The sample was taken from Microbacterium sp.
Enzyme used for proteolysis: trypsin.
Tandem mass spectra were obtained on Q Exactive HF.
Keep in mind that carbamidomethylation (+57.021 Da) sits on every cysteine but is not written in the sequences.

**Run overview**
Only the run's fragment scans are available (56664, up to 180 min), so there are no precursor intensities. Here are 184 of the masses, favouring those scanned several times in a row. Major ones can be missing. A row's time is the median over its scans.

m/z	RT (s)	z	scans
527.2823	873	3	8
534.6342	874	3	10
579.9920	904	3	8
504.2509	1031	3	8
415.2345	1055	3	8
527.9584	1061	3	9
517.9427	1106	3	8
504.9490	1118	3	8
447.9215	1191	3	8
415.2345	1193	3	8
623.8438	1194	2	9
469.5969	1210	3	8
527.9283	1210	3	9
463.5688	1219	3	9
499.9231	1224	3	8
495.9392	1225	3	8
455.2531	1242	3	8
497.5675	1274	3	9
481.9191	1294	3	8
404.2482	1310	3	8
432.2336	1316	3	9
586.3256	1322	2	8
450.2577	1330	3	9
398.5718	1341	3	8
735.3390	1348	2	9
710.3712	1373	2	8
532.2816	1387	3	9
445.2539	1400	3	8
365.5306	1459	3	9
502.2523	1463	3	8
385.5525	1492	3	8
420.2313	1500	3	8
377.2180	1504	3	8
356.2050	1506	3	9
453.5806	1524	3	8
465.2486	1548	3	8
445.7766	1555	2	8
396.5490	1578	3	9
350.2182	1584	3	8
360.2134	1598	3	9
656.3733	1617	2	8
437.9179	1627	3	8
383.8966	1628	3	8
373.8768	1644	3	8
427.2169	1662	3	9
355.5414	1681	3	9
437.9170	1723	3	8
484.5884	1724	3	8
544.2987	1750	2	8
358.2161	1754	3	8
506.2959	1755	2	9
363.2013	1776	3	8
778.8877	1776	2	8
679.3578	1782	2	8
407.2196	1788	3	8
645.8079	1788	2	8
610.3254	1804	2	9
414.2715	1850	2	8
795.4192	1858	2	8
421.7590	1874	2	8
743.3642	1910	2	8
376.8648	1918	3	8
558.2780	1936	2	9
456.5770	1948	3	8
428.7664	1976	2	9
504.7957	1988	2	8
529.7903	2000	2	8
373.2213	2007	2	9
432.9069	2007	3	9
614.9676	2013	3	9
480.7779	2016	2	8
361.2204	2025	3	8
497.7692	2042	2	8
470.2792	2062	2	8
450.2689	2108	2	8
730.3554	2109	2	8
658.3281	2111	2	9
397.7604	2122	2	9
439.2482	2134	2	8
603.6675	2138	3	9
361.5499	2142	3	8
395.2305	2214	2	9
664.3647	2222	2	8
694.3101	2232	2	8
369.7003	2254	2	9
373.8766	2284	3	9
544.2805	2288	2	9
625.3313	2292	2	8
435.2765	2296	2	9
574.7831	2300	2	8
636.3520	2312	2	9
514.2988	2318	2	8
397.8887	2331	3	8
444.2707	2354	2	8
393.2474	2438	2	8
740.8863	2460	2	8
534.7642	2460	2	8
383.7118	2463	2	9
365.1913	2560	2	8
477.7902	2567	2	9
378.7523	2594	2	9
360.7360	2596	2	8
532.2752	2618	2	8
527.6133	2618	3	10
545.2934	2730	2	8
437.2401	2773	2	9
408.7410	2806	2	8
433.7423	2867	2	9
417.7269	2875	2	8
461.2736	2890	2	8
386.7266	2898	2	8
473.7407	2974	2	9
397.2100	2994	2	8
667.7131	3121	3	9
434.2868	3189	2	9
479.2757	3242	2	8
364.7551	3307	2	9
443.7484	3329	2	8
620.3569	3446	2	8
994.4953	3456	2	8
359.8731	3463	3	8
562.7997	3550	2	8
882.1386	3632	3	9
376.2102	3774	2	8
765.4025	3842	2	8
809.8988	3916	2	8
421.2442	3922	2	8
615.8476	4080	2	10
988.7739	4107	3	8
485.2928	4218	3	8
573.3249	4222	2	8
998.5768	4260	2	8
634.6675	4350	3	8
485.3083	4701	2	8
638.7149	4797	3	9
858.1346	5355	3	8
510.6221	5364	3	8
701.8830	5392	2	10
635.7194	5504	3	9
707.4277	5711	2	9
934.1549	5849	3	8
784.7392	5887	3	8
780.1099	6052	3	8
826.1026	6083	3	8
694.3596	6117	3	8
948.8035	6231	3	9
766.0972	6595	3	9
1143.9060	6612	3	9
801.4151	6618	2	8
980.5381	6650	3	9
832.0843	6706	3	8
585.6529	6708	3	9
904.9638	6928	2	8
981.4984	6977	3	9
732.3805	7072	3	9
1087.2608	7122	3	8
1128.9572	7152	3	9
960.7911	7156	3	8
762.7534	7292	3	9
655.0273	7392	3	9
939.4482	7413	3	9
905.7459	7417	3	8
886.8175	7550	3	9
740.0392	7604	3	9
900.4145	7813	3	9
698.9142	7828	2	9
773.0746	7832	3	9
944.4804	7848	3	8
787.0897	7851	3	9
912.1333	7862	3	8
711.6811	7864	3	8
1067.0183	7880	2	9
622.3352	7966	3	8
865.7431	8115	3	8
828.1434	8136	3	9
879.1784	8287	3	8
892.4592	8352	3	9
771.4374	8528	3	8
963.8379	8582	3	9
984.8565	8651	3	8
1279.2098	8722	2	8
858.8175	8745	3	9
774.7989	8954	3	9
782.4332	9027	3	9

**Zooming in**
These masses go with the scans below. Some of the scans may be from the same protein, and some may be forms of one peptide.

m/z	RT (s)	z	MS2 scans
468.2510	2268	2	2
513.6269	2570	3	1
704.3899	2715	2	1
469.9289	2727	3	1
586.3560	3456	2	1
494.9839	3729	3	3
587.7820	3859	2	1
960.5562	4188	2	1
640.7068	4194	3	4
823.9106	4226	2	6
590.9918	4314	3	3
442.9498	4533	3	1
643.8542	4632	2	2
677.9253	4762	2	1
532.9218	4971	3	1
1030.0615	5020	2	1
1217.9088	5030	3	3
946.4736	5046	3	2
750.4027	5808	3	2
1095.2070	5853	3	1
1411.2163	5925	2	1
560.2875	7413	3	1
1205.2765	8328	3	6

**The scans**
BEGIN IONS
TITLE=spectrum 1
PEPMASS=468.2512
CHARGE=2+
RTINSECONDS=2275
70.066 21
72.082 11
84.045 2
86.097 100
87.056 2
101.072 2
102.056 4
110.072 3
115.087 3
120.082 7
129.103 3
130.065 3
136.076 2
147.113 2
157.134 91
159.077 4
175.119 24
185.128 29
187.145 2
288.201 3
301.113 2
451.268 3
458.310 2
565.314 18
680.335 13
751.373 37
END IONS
Candidates:
1. ALADNYLR (confident)
Explained peaks: immonium L/I (86.097), immonium N (87.056), immonium Y (136.076), a2 (157.134), y1 (175.119), b2 (185.128), y2 (288.201), int. ADN (301.113), y3 (451.268), y4 (565.314), y5 (680.335), y6 (751.373)

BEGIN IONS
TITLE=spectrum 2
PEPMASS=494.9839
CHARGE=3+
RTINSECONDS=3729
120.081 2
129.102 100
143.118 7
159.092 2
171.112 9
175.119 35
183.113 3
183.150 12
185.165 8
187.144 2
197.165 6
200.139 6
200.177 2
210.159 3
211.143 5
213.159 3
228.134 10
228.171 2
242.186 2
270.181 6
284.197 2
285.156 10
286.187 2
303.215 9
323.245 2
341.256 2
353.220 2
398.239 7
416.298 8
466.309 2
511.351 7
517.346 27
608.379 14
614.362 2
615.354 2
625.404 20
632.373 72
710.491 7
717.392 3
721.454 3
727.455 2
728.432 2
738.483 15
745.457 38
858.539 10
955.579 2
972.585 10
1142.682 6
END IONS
Candidates:
1. KVLGLNLLDTIKR (confident)
From: Sugar ABC transporter ATP-binding protein (gguA, A0ACD4BAS7, Microbacterium maritypicum)
Explained peaks: int. LG-CO (143.118), int. LG (171.112), y1 (175.119), int. VL-CO (185.165), y3-NH3²⁺ (200.139), a2 (200.177), b2-H2O (210.159), b2-NH3 (211.143), int. VL (213.159), int. LN (228.134), b2 (228.171), int. IK (242.186), int. VLG (270.181), int. LGL (284.197), int. GLN (285.156), y2-NH3 (286.187), y2 (303.215), b3-H2O (323.245), b3 (341.256), int. LGLN (398.239), y3 (416.298), y4 (517.346), b6-NH3 (608.379), y5-H2O (614.362), b6 (625.404), y5 (632.373), a7 (710.491), b7-NH3 (721.454), y6-NH3 (728.432), b7 (738.483), y6 (745.457), y7 (858.539), y8 (972.585), y10 (1142.682)

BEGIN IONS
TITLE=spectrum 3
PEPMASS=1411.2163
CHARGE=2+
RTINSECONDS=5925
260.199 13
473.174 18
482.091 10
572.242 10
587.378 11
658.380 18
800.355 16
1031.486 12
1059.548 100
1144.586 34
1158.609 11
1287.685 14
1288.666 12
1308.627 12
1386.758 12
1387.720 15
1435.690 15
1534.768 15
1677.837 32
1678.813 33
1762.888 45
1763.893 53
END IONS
Candidates:
1. KSTLEVEDEIYQVEVPMEDVVEIK (fairly confident)
Explained peaks: y2 (260.199), int. PMED (473.174), int. PMEDV (572.242), y5 (587.378), b6 (658.380), b9 (1031.486), y9 (1059.548), b10 (1144.586), y10 (1158.609), b12 (1435.690), b13 (1534.768), y14 (1677.837), b15 (1762.888), b15 isotope (1763.893)

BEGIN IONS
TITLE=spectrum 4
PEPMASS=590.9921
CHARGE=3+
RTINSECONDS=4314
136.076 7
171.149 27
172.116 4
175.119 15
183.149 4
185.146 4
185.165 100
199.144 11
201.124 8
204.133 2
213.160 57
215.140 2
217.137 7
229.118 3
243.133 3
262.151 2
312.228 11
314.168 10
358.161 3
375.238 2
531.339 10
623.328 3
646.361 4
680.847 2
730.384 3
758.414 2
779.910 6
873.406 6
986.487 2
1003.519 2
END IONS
Candidates:
1. LVVVDLEIEDDRISR (confident)
Explained peaks: int. VV-CO (171.149), y1 (175.119), a2 (185.165), int. VV (199.144), int. IS (201.124), b2 (213.160), int. LE-CO (215.140), int. DL (229.118), int. LE (243.133), y2 (262.151), b3 (312.228), int. DLE (358.161), y3 (375.238), y4 (531.339), y10²⁺ (623.328), y5 (646.361), y11²⁺ (680.847), y12²⁺ (730.384), y13²⁺ (779.910), y7-NH3 (873.406), y8-NH3 (986.487), y8 (1003.519)

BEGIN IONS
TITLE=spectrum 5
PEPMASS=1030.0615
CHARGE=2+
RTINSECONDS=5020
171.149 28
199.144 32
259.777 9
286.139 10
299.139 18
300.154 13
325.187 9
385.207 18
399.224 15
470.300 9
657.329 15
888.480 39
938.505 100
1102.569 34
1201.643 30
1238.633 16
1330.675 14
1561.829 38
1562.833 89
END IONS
Candidates:
1. VVADLPAGVALDPALGPGEAAR (tentative)
Explained peaks: a2 (171.149), b2 (199.144), int. VAD (286.139), int. ADL (300.154), int. PAGV (325.187), b4 (385.207), int. VADL (399.224), y7 (657.329), y10 (938.505), y17 (1561.829)
Likely interfering peptide: YYGGCEEVDVAEELAISR, 2+, precursor 1030.47. Ions: y8 (888.480), y10 (1102.569), y11 (1201.643), y12 (1330.675)

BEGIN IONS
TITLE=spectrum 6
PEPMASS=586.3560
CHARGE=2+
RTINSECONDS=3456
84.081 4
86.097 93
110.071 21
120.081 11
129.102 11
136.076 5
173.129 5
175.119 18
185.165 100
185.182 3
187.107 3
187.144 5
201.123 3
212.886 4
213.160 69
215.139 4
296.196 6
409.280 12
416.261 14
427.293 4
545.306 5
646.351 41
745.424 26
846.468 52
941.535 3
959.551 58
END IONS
Candidates:
1. VILTVTEGALR (confident)
Explained peaks: immonium L/I (86.097), int. TV-CO (173.129), y1 (175.119), a2 (185.165), int. LT-CO (187.144), int. TV (201.123), b2 (213.160), int. LT (215.139), b4-H2O (409.280), y4 (416.261), b4 (427.293), y5 (545.306), y6 (646.351), y7 (745.424), y8 (846.468), y9-H2O (941.535), y9 (959.551)

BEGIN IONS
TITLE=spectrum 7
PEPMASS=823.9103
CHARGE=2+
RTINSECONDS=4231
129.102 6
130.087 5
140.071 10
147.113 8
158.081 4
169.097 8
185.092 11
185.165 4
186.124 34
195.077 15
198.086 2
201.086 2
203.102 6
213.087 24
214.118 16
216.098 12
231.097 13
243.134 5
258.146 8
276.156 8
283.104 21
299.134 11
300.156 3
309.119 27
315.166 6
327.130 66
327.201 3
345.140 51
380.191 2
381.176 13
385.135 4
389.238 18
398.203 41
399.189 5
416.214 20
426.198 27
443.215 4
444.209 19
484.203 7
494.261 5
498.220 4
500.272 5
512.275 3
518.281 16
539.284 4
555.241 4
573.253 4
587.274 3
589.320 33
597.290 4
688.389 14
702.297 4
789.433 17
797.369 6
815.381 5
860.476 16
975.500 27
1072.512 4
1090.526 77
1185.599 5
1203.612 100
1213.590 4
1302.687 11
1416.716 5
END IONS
Candidates:
1. ETNVLDDATVAELEK (confident)
Explained peaks: y1-H2O (129.102), y1-NH3 (130.087), y1 (147.113), int. NV-CO (186.124), int. TN-H2O (198.086), int. AE (201.086), a2 (203.102), b2-H2O (213.087), int. NV (214.118), int. TN (216.098), b2 (231.097), int. EL (243.134), y2-H2O (258.146), y2 (276.156), int. VAE (300.156), int. TNV (315.166), b3-H2O (327.130), int. NVL (327.201), b3 (345.140), y3 (389.238), a4 (416.214), b4-H2O (426.198), int. VLDD (443.215), b4 (444.209), y4-H2O (500.272), y4 (518.281), b5-H2O (539.284), y5 (589.320), y6 (688.389), y7 (789.433), y8 (860.476), y9 (975.500), y10-H2O (1072.512), y10 (1090.526), y11-H2O (1185.599), y11 (1203.612), y12 (1302.687), y13 (1416.716)

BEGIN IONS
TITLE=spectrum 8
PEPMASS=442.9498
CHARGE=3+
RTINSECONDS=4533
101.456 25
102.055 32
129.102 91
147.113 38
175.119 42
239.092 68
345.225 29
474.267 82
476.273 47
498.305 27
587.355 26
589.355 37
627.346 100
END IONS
Relative to scan 2, the neutral mass is about 156.10 Da lighter. Shifted by that mass: scan 2's y2 to 147.113 (y1 here), y5 to 476.273 (y4 here), y6 to 589.355 (y5 here).
Candidates:
1. KVLGLNLLDTIK (fairly confident)
From: Sugar ABC transporter ATP-binding protein (gguA, A0ACD4BAS7, Microbacterium maritypicum)
Explained peaks: y1-H2O (129.102), y1 (147.113), y4 (476.273), y5 (589.355)
Likely interfering peptide: RLDLELLEVAR, 3+, precursor 442.93. Ions: y1 (175.119), y3 (345.225), y4 (474.267), b4 (498.305), y5 (587.355), b5 (627.346)

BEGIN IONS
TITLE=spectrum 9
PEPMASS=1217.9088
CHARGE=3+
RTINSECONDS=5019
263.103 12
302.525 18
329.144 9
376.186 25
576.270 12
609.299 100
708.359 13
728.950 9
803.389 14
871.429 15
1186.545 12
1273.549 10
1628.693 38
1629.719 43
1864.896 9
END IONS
Candidates:
1. FDLAEQVPLTAHASGGGIGTTPEESAEDYVPSYSR (fairly confident)
Explained peaks: b2 (263.103), int. AEQ (329.144), b3 (376.186), b5 (576.270), y5 (609.299), y6 (708.359), b7 (803.389), y7 (871.429), y10 (1186.545), y11 (1273.549), y14 (1628.693)

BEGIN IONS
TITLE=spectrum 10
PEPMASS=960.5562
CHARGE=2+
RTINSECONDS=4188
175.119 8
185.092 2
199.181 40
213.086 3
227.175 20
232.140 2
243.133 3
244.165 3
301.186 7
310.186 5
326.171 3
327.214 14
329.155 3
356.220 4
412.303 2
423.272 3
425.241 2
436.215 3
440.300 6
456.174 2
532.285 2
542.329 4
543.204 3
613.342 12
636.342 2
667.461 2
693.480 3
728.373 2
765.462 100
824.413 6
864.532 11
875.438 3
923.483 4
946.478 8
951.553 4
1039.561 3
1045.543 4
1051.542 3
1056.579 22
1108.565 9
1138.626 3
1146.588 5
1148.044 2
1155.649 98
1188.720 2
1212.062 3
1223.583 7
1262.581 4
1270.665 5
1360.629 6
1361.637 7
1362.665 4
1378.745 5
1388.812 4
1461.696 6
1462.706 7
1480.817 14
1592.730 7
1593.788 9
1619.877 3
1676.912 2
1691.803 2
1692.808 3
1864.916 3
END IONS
Candidates:
1. IGRLPIDVPAGVTVSVNGR (confident)
Explained peaks: y1 (175.119), y2 (232.140), b3-NH3 (310.186), int. PID (326.171), b3 (327.214), y3-NH3 (329.155), a4 (412.303), b4-NH3 (423.272), int. PIDV (425.241), b4 (440.300), y5 (532.285), y6-H2O (613.342), b7 (765.462), b8 (864.532), prec-H2O²⁺ (951.553), y11-NH3 (1039.561), y11 (1056.579), y12-NH3 (1138.626), y12 (1155.649), b12 (1188.720), y13 (1270.665), b14 (1388.812), y15 (1480.817)
Likely interfering peptide: LIETGADSEVATVMTHDGGAVSTSLSSSR, 3+, precursor 960.13. Ions: b2 (227.175), b3 (356.220), y4 (436.215), y8 (824.413), y9 (923.483), y11 (1051.542), y12 (1108.565), y13 (1223.583), y15 (1461.696), y16 (1592.730), y17 (1691.803)

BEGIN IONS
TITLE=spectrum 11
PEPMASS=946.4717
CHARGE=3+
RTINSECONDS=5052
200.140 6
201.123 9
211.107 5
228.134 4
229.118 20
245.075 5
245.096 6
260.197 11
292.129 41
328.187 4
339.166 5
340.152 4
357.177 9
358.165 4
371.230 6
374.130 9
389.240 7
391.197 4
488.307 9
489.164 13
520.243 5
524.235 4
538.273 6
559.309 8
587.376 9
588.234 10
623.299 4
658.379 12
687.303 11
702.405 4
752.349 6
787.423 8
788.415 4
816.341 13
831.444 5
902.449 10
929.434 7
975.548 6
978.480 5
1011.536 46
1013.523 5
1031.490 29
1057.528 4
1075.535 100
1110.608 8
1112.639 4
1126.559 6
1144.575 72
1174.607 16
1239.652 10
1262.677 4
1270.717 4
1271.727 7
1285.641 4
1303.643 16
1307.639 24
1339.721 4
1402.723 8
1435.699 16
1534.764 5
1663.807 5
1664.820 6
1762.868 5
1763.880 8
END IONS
Relative to scan 3, this peptide measures about 15.98 Da heavier. The peaks in common include scan 3's b6, b9, b10, b12, b13, b15, y2 and y5. Shifted by that mass: scan 3's y9 to 1075.535, y10 to 1174.607.
Candidates:
1. KSTLEVEDEIYQVEVPM[Oxidation]EDVVEIK (confident)
Explained peaks: int. QV-CO (200.140), int. EV-CO (201.123), int. EV-H2O (211.107), int. QV (228.134), int. EV (229.118), int. ED (245.075), int. PM[Oxidation] (245.096), y2 (260.197), int. YQ (292.129), int. VEV (328.187), int. QVE-H2O (339.166), int. QVE (357.177), y3-H2O (371.230), y3 (389.240), int. YQV (391.197), y4 (488.307), int. PM[Oxidation]ED (489.164), int. YQVE (520.243), y9²⁺ (538.273), b5 (559.309), y5 (587.376), int. PM[Oxidation]EDV (588.234), b6 (658.379), int. PM[Oxidation]EDVV (687.303), y6 (702.405), b7 (787.423), y7 (831.444), b8 (902.449), y8 (978.480), y9-CH4SO (1011.536), b9 (1031.490), y9-H2O (1057.528), y9 (1075.535), y10-CH4SO (1110.608), b10-H2O (1126.559), b10 (1144.575), y10 (1174.607), y11-CH4SO (1239.652), y11-H2O (1285.641), y11 (1303.643), b11 (1307.639), y12 (1402.723), b12 (1435.699), b13 (1534.764), b14 (1663.807), b14 isotope (1664.820), b15 (1762.868), b15 isotope (1763.880)

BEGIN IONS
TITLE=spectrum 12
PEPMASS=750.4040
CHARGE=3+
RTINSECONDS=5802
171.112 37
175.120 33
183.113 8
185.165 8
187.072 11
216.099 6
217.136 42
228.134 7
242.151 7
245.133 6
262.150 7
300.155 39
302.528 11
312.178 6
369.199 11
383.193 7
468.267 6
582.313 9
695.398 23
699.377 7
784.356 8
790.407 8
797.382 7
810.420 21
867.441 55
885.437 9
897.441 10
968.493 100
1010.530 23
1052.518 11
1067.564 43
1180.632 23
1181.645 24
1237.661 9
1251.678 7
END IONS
Candidates:
1. LGELNTEGALALVTGDLNVGHR (confident)
Explained peaks: b2 (171.112), y1 (175.120), int. GE (187.072), int. NT (216.099), int. LN (228.134), int. GAL (242.151), b3 (300.155), y2 (312.178), y3 (369.199), y4 (468.267), y5 (582.313), y6 (695.398), y7 (810.420), y8 (867.441), b9 (885.437), y9 (968.493), b11-NH3 (1052.518), y10 (1067.564), y11 (1180.632), y11 isotope (1181.645), y12 (1251.678)

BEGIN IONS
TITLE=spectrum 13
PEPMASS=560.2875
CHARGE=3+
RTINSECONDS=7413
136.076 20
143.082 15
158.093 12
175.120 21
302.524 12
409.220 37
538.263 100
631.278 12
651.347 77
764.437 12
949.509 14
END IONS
Candidates:
1. AAMDELVANLIEAYR (confident)
Explained peaks: immonium Y (136.076), b2 (143.082), y1-NH3 (158.093), y1 (175.120), y3 (409.220), y4 (538.263), b6 (631.278), y5 (651.347), y6 (764.437), y8 (949.509)

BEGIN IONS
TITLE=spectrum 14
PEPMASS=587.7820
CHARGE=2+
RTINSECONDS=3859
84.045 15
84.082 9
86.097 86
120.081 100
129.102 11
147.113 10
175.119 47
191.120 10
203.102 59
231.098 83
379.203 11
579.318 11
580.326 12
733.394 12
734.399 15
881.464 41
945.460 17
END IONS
Candidates:
1. TEFAM[Oxidation]SIFGR (fairly confident)
From: Sugar ABC transporter ATP-binding protein (gguA, A0ACD4BAS7, Microbacterium maritypicum)
Explained peaks: immonium E-H2O (84.045), immonium L/I (86.097), immonium F (120.081), y1 (175.119), a2 (203.102), b2 (231.098), y3 (379.203), y5 (579.318)

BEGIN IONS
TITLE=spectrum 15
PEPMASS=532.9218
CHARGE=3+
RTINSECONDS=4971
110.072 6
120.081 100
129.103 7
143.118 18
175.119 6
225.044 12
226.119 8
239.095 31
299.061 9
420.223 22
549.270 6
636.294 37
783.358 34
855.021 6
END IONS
Candidates:
1. DGVDAATALFSESTGR (leaning)
2. DGVDATAALFSESTGR (doubtful)
Explained peaks for the first candidate: immonium F (120.081), y1 (175.119), y4 (420.223), y5 (549.270), y6 (636.294), y7 (783.358)

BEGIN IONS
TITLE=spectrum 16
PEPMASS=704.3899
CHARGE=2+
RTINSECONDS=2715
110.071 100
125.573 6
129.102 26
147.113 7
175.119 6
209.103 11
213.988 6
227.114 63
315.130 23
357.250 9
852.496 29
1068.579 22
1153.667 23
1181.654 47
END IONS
Candidates:
1. RAGVGVTLNEALHA (tentative)
From: 2,3,4,5-tetrahydropyridine-2,6-dicarboxylate N-succinyltransferase (dapD, A0AAD3ZZT7, Microbacterium maritypicum), if the peptide is right
Explained peaks: immonium H (110.071), y2-H2O (209.103), y2 (227.114), int. NEA (315.130), b11 (1068.579), a12 (1153.667), b12 (1181.654)

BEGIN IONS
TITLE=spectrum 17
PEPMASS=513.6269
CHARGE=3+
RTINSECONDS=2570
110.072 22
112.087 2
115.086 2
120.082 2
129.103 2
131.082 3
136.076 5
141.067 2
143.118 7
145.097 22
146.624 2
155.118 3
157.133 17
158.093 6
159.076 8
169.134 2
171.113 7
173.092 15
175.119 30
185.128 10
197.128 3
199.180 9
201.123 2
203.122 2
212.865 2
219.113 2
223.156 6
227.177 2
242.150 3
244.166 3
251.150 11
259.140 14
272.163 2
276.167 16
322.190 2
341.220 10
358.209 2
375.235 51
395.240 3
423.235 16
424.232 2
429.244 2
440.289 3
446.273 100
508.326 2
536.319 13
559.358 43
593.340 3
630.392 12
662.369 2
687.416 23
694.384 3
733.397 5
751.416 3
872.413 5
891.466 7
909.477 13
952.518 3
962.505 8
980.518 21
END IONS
Candidates:
1. TALHIGTGTGALAVTR (confident)
Explained peaks: immonium H (110.072), immonium R-NH3 (112.087), int. GT-CO (131.082), int. GT-H2O (141.067), int. IG-CO (143.118), a2 (145.097), int. AL-CO (157.133), y1-NH3 (158.093), int. GT (159.076), int. IG (171.113), b2 (173.092), y1 (175.119), int. AL (185.128), int. VT (201.123), int. LH-CO (223.156), int. GAL (242.150), int. LH (251.150), y2-NH3 (259.140), int. IGT (272.163), y2 (276.167), int. ALH (322.190), y3-NH3 (358.209), y3 (375.235), a4 (395.240), b4 (423.235), y4-NH3 (429.244), y4 (446.273), a5 (508.326), b5 (536.319), y5 (559.358), b6 (593.340), y6 (630.392), y7 (687.416), b7 (694.384), b8-H2O (733.397), b8 (751.416), b10-H2O (891.466), b10 (909.477), a11 (952.518), b11-H2O (962.505), b11 (980.518)

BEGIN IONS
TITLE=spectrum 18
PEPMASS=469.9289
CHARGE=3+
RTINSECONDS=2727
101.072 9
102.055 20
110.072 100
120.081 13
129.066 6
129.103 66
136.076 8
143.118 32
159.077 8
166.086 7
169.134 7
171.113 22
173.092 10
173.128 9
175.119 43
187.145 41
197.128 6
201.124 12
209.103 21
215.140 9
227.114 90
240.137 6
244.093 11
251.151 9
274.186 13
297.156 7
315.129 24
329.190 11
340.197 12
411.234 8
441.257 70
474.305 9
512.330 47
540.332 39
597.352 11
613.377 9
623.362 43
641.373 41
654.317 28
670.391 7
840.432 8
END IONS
Candidates:
1. RAGVGVTLNEALHA (confident)
From: 2,3,4,5-tetrahydropyridine-2,6-dicarboxylate N-succinyltransferase (dapD, A0AAD3ZZT7, Microbacterium maritypicum)
Explained peaks: int. AG-CO (101.072), immonium E (102.055), immonium H (110.072), int. AG (129.066), int. VT-CO (173.128), int. TL-CO (187.145), int. TL-H2O (197.128), int. VT (201.124), y2-H2O (209.103), int. TL (215.140), y2 (227.114), int. NE (244.093), int. LH (251.151), int. NEA (315.129), y3 (340.197), y4 (411.234), b5 (441.257), a7 (613.377), b7-H2O (623.362), b7 (641.373), y6 (654.317)

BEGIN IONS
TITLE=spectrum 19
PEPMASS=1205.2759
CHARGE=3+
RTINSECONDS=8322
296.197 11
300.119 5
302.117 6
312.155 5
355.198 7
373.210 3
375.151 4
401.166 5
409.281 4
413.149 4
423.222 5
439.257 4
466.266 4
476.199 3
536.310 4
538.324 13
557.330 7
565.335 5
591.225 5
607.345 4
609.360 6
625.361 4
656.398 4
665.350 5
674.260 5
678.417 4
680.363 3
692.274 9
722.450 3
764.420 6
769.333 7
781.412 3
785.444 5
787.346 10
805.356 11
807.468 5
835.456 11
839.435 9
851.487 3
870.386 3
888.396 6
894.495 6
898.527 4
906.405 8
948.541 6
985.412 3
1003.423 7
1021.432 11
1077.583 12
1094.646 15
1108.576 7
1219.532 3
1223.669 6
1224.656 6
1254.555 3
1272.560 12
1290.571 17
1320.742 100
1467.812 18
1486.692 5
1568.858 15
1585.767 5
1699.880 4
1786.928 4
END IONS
Candidates:
1. DTTTGDTLTDPTAPVVLESMTFPEPVIEVAIEPK (confident)
Explained peaks: int. PVV (296.197), b3-H2O (300.119), y3-H2O (355.198), y3 (373.210), int. TTGD (375.151), b4-H2O (401.166), int. PVVL (409.281), int. PEPV (423.222), int. EPVI (439.257), int. PTAPV (466.266), b5 (476.199), int. PEPVI (536.310), int. PVVLE (538.324), y5 (557.330), int. PTAPVV (565.335), b6 (591.225), int. PVIEVA (609.360), y6 (656.398), int. PEPVIE (665.350), b7-H2O (674.260), b7 (692.274), y7 (785.444), b8-H2O (787.346), b8 (805.356), b9-H2O (888.396), y8 (898.527), b9 (906.405), b10-H2O (1003.423), b10 (1021.432), y10 (1094.646), b12 (1219.532), b13-H2O (1272.560), b13 (1290.571), y12 (1320.742), y13 (1467.812), b15 (1486.692), y14 (1568.858), b16 (1585.767), y16 (1786.928)

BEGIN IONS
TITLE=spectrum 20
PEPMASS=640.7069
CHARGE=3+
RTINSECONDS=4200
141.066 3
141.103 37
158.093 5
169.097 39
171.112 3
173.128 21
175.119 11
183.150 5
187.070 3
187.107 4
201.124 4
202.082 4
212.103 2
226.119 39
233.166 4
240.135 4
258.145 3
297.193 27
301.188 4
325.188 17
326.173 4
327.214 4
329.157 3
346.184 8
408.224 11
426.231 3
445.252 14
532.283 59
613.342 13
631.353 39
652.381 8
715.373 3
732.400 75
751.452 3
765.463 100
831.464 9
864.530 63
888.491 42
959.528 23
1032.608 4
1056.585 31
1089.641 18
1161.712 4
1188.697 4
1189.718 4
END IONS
The same neutral mass as scan 10, in a different charge state and at about the same time. The peaks in common include scan 10's b3, b7, b8, y1, y5 and y11.
Candidates:
1. IGRLPIDVPAGVTVSVNGR (confident)
Explained peaks: int. PA-CO (141.103), y1-NH3 (158.093), int. PA (169.097), b2 (171.112), int. VT-CO (173.128), y1 (175.119), int. VS (187.107), int. VT (201.124), int. PAG (226.119), int. GVT-H2O (240.135), int. GVT (258.145), int. VPAG (325.188), int. PID (326.173), b3 (327.214), y3-NH3 (329.157), y3 (346.184), int. PAGVT (426.231), y4 (445.252), y5 (532.283), y6-H2O (613.342), y6 (631.353), y7-NH3 (715.373), y7 (732.400), b7 (765.463), y8 (831.464), b8 (864.530), y9 (888.491), y10 (959.528), y11 (1056.585), b11 (1089.641)

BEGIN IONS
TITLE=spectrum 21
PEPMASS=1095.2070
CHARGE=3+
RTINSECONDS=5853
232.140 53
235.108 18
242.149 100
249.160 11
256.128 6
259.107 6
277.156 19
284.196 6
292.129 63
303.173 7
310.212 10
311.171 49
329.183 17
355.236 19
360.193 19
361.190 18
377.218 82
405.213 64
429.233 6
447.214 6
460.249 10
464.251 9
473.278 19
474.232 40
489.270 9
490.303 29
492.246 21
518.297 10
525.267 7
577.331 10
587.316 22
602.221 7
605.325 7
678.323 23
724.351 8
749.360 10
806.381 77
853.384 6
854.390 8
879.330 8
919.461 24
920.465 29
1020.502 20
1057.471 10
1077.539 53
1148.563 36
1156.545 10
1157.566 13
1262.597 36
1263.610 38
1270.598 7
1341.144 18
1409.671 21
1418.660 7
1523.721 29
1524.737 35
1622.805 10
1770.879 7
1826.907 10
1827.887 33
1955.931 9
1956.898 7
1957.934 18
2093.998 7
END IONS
Candidates:
1. LGAYLSPGTTVMHEGFVNFNAGTLGASMVEGR (fairly confident)
From: 2,3,4,5-tetrahydropyridine-2,6-dicarboxylate N-succinyltransferase (dapD, A0AAD3ZZT7, Microbacterium maritypicum)
Explained peaks: y2 (232.140), int. AY (235.108), b3 (242.149), int. YL-CO (249.160), int. PGT (256.128), int. YL (277.156), int. GAY (292.129), int. GTLG (329.183), y3 (361.190), a4 (377.218), b4 (405.213), y4 (460.249), a5 (490.303), b5 (518.297), a6 (577.331), b6-H2O (587.316), b6 (605.325), y6 (678.323), y7 (749.360), y8 (806.381), y9 (919.461), y10 (1020.502), y11 (1077.539), y12 (1148.563), y13 (1262.597), y13 isotope (1263.610), y14 (1409.671), y15 (1523.721), y15 isotope (1524.737), y16 (1622.805), y18 (1826.907), y19 (1955.931)

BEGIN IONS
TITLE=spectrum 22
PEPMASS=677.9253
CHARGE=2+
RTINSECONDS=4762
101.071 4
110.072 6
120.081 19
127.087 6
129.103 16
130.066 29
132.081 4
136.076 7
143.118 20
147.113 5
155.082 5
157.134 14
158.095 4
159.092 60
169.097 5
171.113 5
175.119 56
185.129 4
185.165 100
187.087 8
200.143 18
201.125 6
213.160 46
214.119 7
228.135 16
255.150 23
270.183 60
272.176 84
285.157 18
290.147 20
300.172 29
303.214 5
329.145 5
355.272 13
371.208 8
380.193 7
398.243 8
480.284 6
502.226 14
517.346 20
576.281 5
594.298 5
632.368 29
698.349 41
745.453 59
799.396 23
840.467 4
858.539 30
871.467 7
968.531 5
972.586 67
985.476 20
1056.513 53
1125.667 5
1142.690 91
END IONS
Relative to scan 2, this peptide measures about 128.09 Da lighter. Shared peaks include scan 2's y1, y2, y4, y5, y6, y7, y8 and y10. Moved by the same mass: scan 2's b3 to 213.160 (b2 here).
Candidates:
1. VLGLNLLDTIKR (confident)
From: Sugar ABC transporter ATP-binding protein (gguA, A0ACD4BAS7, Microbacterium maritypicum)
Explained peaks: int. LG-CO (143.118), y1-NH3 (158.095), int. LG (171.113), y1 (175.119), a2 (185.165), b2 (213.160), int. LN (228.135), b3 (270.183), int. GLN (285.157), y2 (303.214), int. LGLN (398.243), b5-NH3 (480.284), y4 (517.346), y5 (632.368), y6 (745.453), y7 (858.539), y8 (972.586), y10-NH3 (1125.667), y10 (1142.690)
Likely interfering peptide: WIAWTPVPDDR, 2+, precursor 678.34. Ions: y2 (290.147), b2 (300.172), b3 (371.208), y4 (502.226), y6 (698.349), y7 (799.396), y8 (985.476), y9 (1056.513)

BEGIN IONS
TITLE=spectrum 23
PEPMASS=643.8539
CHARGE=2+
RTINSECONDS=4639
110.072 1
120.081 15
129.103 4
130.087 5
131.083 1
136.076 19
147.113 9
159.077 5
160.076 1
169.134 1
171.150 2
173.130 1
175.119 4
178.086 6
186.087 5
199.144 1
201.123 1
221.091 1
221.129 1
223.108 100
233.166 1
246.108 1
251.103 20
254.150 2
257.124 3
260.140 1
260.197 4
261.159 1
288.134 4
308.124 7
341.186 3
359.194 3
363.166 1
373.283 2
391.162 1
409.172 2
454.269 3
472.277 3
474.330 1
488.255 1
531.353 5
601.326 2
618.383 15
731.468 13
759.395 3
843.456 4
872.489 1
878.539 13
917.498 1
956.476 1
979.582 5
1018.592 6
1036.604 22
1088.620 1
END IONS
Candidates:
1. SYGTFLSGTLIK (confident)
From: Sugar ABC transporter ATP-binding protein (gguA, A0ACD4BAS7, Microbacterium maritypicum)
Explained peaks: immonium F (120.081), y1-H2O (129.103), y1-NH3 (130.087), int. GT-CO (131.083), immonium Y (136.076), y1 (147.113), int. GT (159.077), int. LS-CO (173.130), int. LS (201.123), int. YG (221.091), a2 (223.108), int. FL-CO (233.166), int. SGT (246.108), b2 (251.103), y2 (260.197), int. FL (261.159), b3 (308.124), int. LSGT (359.194), y3 (373.283), b4-H2O (391.162), b4 (409.172), y4 (474.330), y5 (531.353), y6 (618.383), y7 (731.468), y8 (878.539), y9 (979.582), y10-H2O (1018.592), y10 (1036.604)

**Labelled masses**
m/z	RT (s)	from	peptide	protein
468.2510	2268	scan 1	ALADNYLR	-
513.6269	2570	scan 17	TALHIGTGTGALAVTR	-
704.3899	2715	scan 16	RAGVGVTLNEALHA (uncertain)	dapD, if the peptide is right
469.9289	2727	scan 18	RAGVGVTLNEALHA	dapD
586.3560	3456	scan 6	VILTVTEGALR	-
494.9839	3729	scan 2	KVLGLNLLDTIKR	gguA
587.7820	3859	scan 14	TEFAM[Oxidation]SIFGR	gguA
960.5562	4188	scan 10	IGRLPIDVPAGVTVSVNGR	-
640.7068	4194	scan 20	IGRLPIDVPAGVTVSVNGR	-
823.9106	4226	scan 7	ETNVLDDATVAELEK	-
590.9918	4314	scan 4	LVVVDLEIEDDRISR	-
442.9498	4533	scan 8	KVLGLNLLDTIK	gguA
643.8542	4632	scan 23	SYGTFLSGTLIK	gguA
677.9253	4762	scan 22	VLGLNLLDTIKR	gguA
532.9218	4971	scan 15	DGVDAATALFSESTGR (uncertain)	-
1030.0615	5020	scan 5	VVADLPAGVALDPALGPGEAAR (uncertain)	-
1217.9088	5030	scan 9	FDLAEQVPLTAHASGGGIGTTPEESAEDYVPSYSR	-
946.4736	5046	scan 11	KSTLEVEDEIYQVEVPM[Oxidation]EDVVEIK	-
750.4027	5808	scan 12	LGELNTEGALALVTGDLNVGHR	-
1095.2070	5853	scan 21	LGAYLSPGTTVMHEGFVNFNAGTLGASMVEGR	dapD
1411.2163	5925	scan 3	KSTLEVEDEIYQVEVPMEDVVEIK	-
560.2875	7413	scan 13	AAMDELVANLIEAYR	-
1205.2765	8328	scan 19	DTTTGDTLTDPTAPVVLESMTFPEPVIEVAIEPK	-

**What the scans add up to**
- Scans 2, 8, 14, 22 and 23: 5 peptides of Sugar ABC transporter ATP-binding protein (gguA, A0ACD4BAS7, Microbacterium maritypicum). These scans cover residues 304-325 and 351-363 of its 513 residues.
- Scans 18 and 21: 2 peptides of 2,3,4,5-tetrahydropyridine-2,6-dicarboxylate N-succinyltransferase (dapD, A0AAD3ZZT7, Microbacterium maritypicum). These scans cover residues 163-194 and 304-317 of its 317 residues. Scan 16 may belong here too.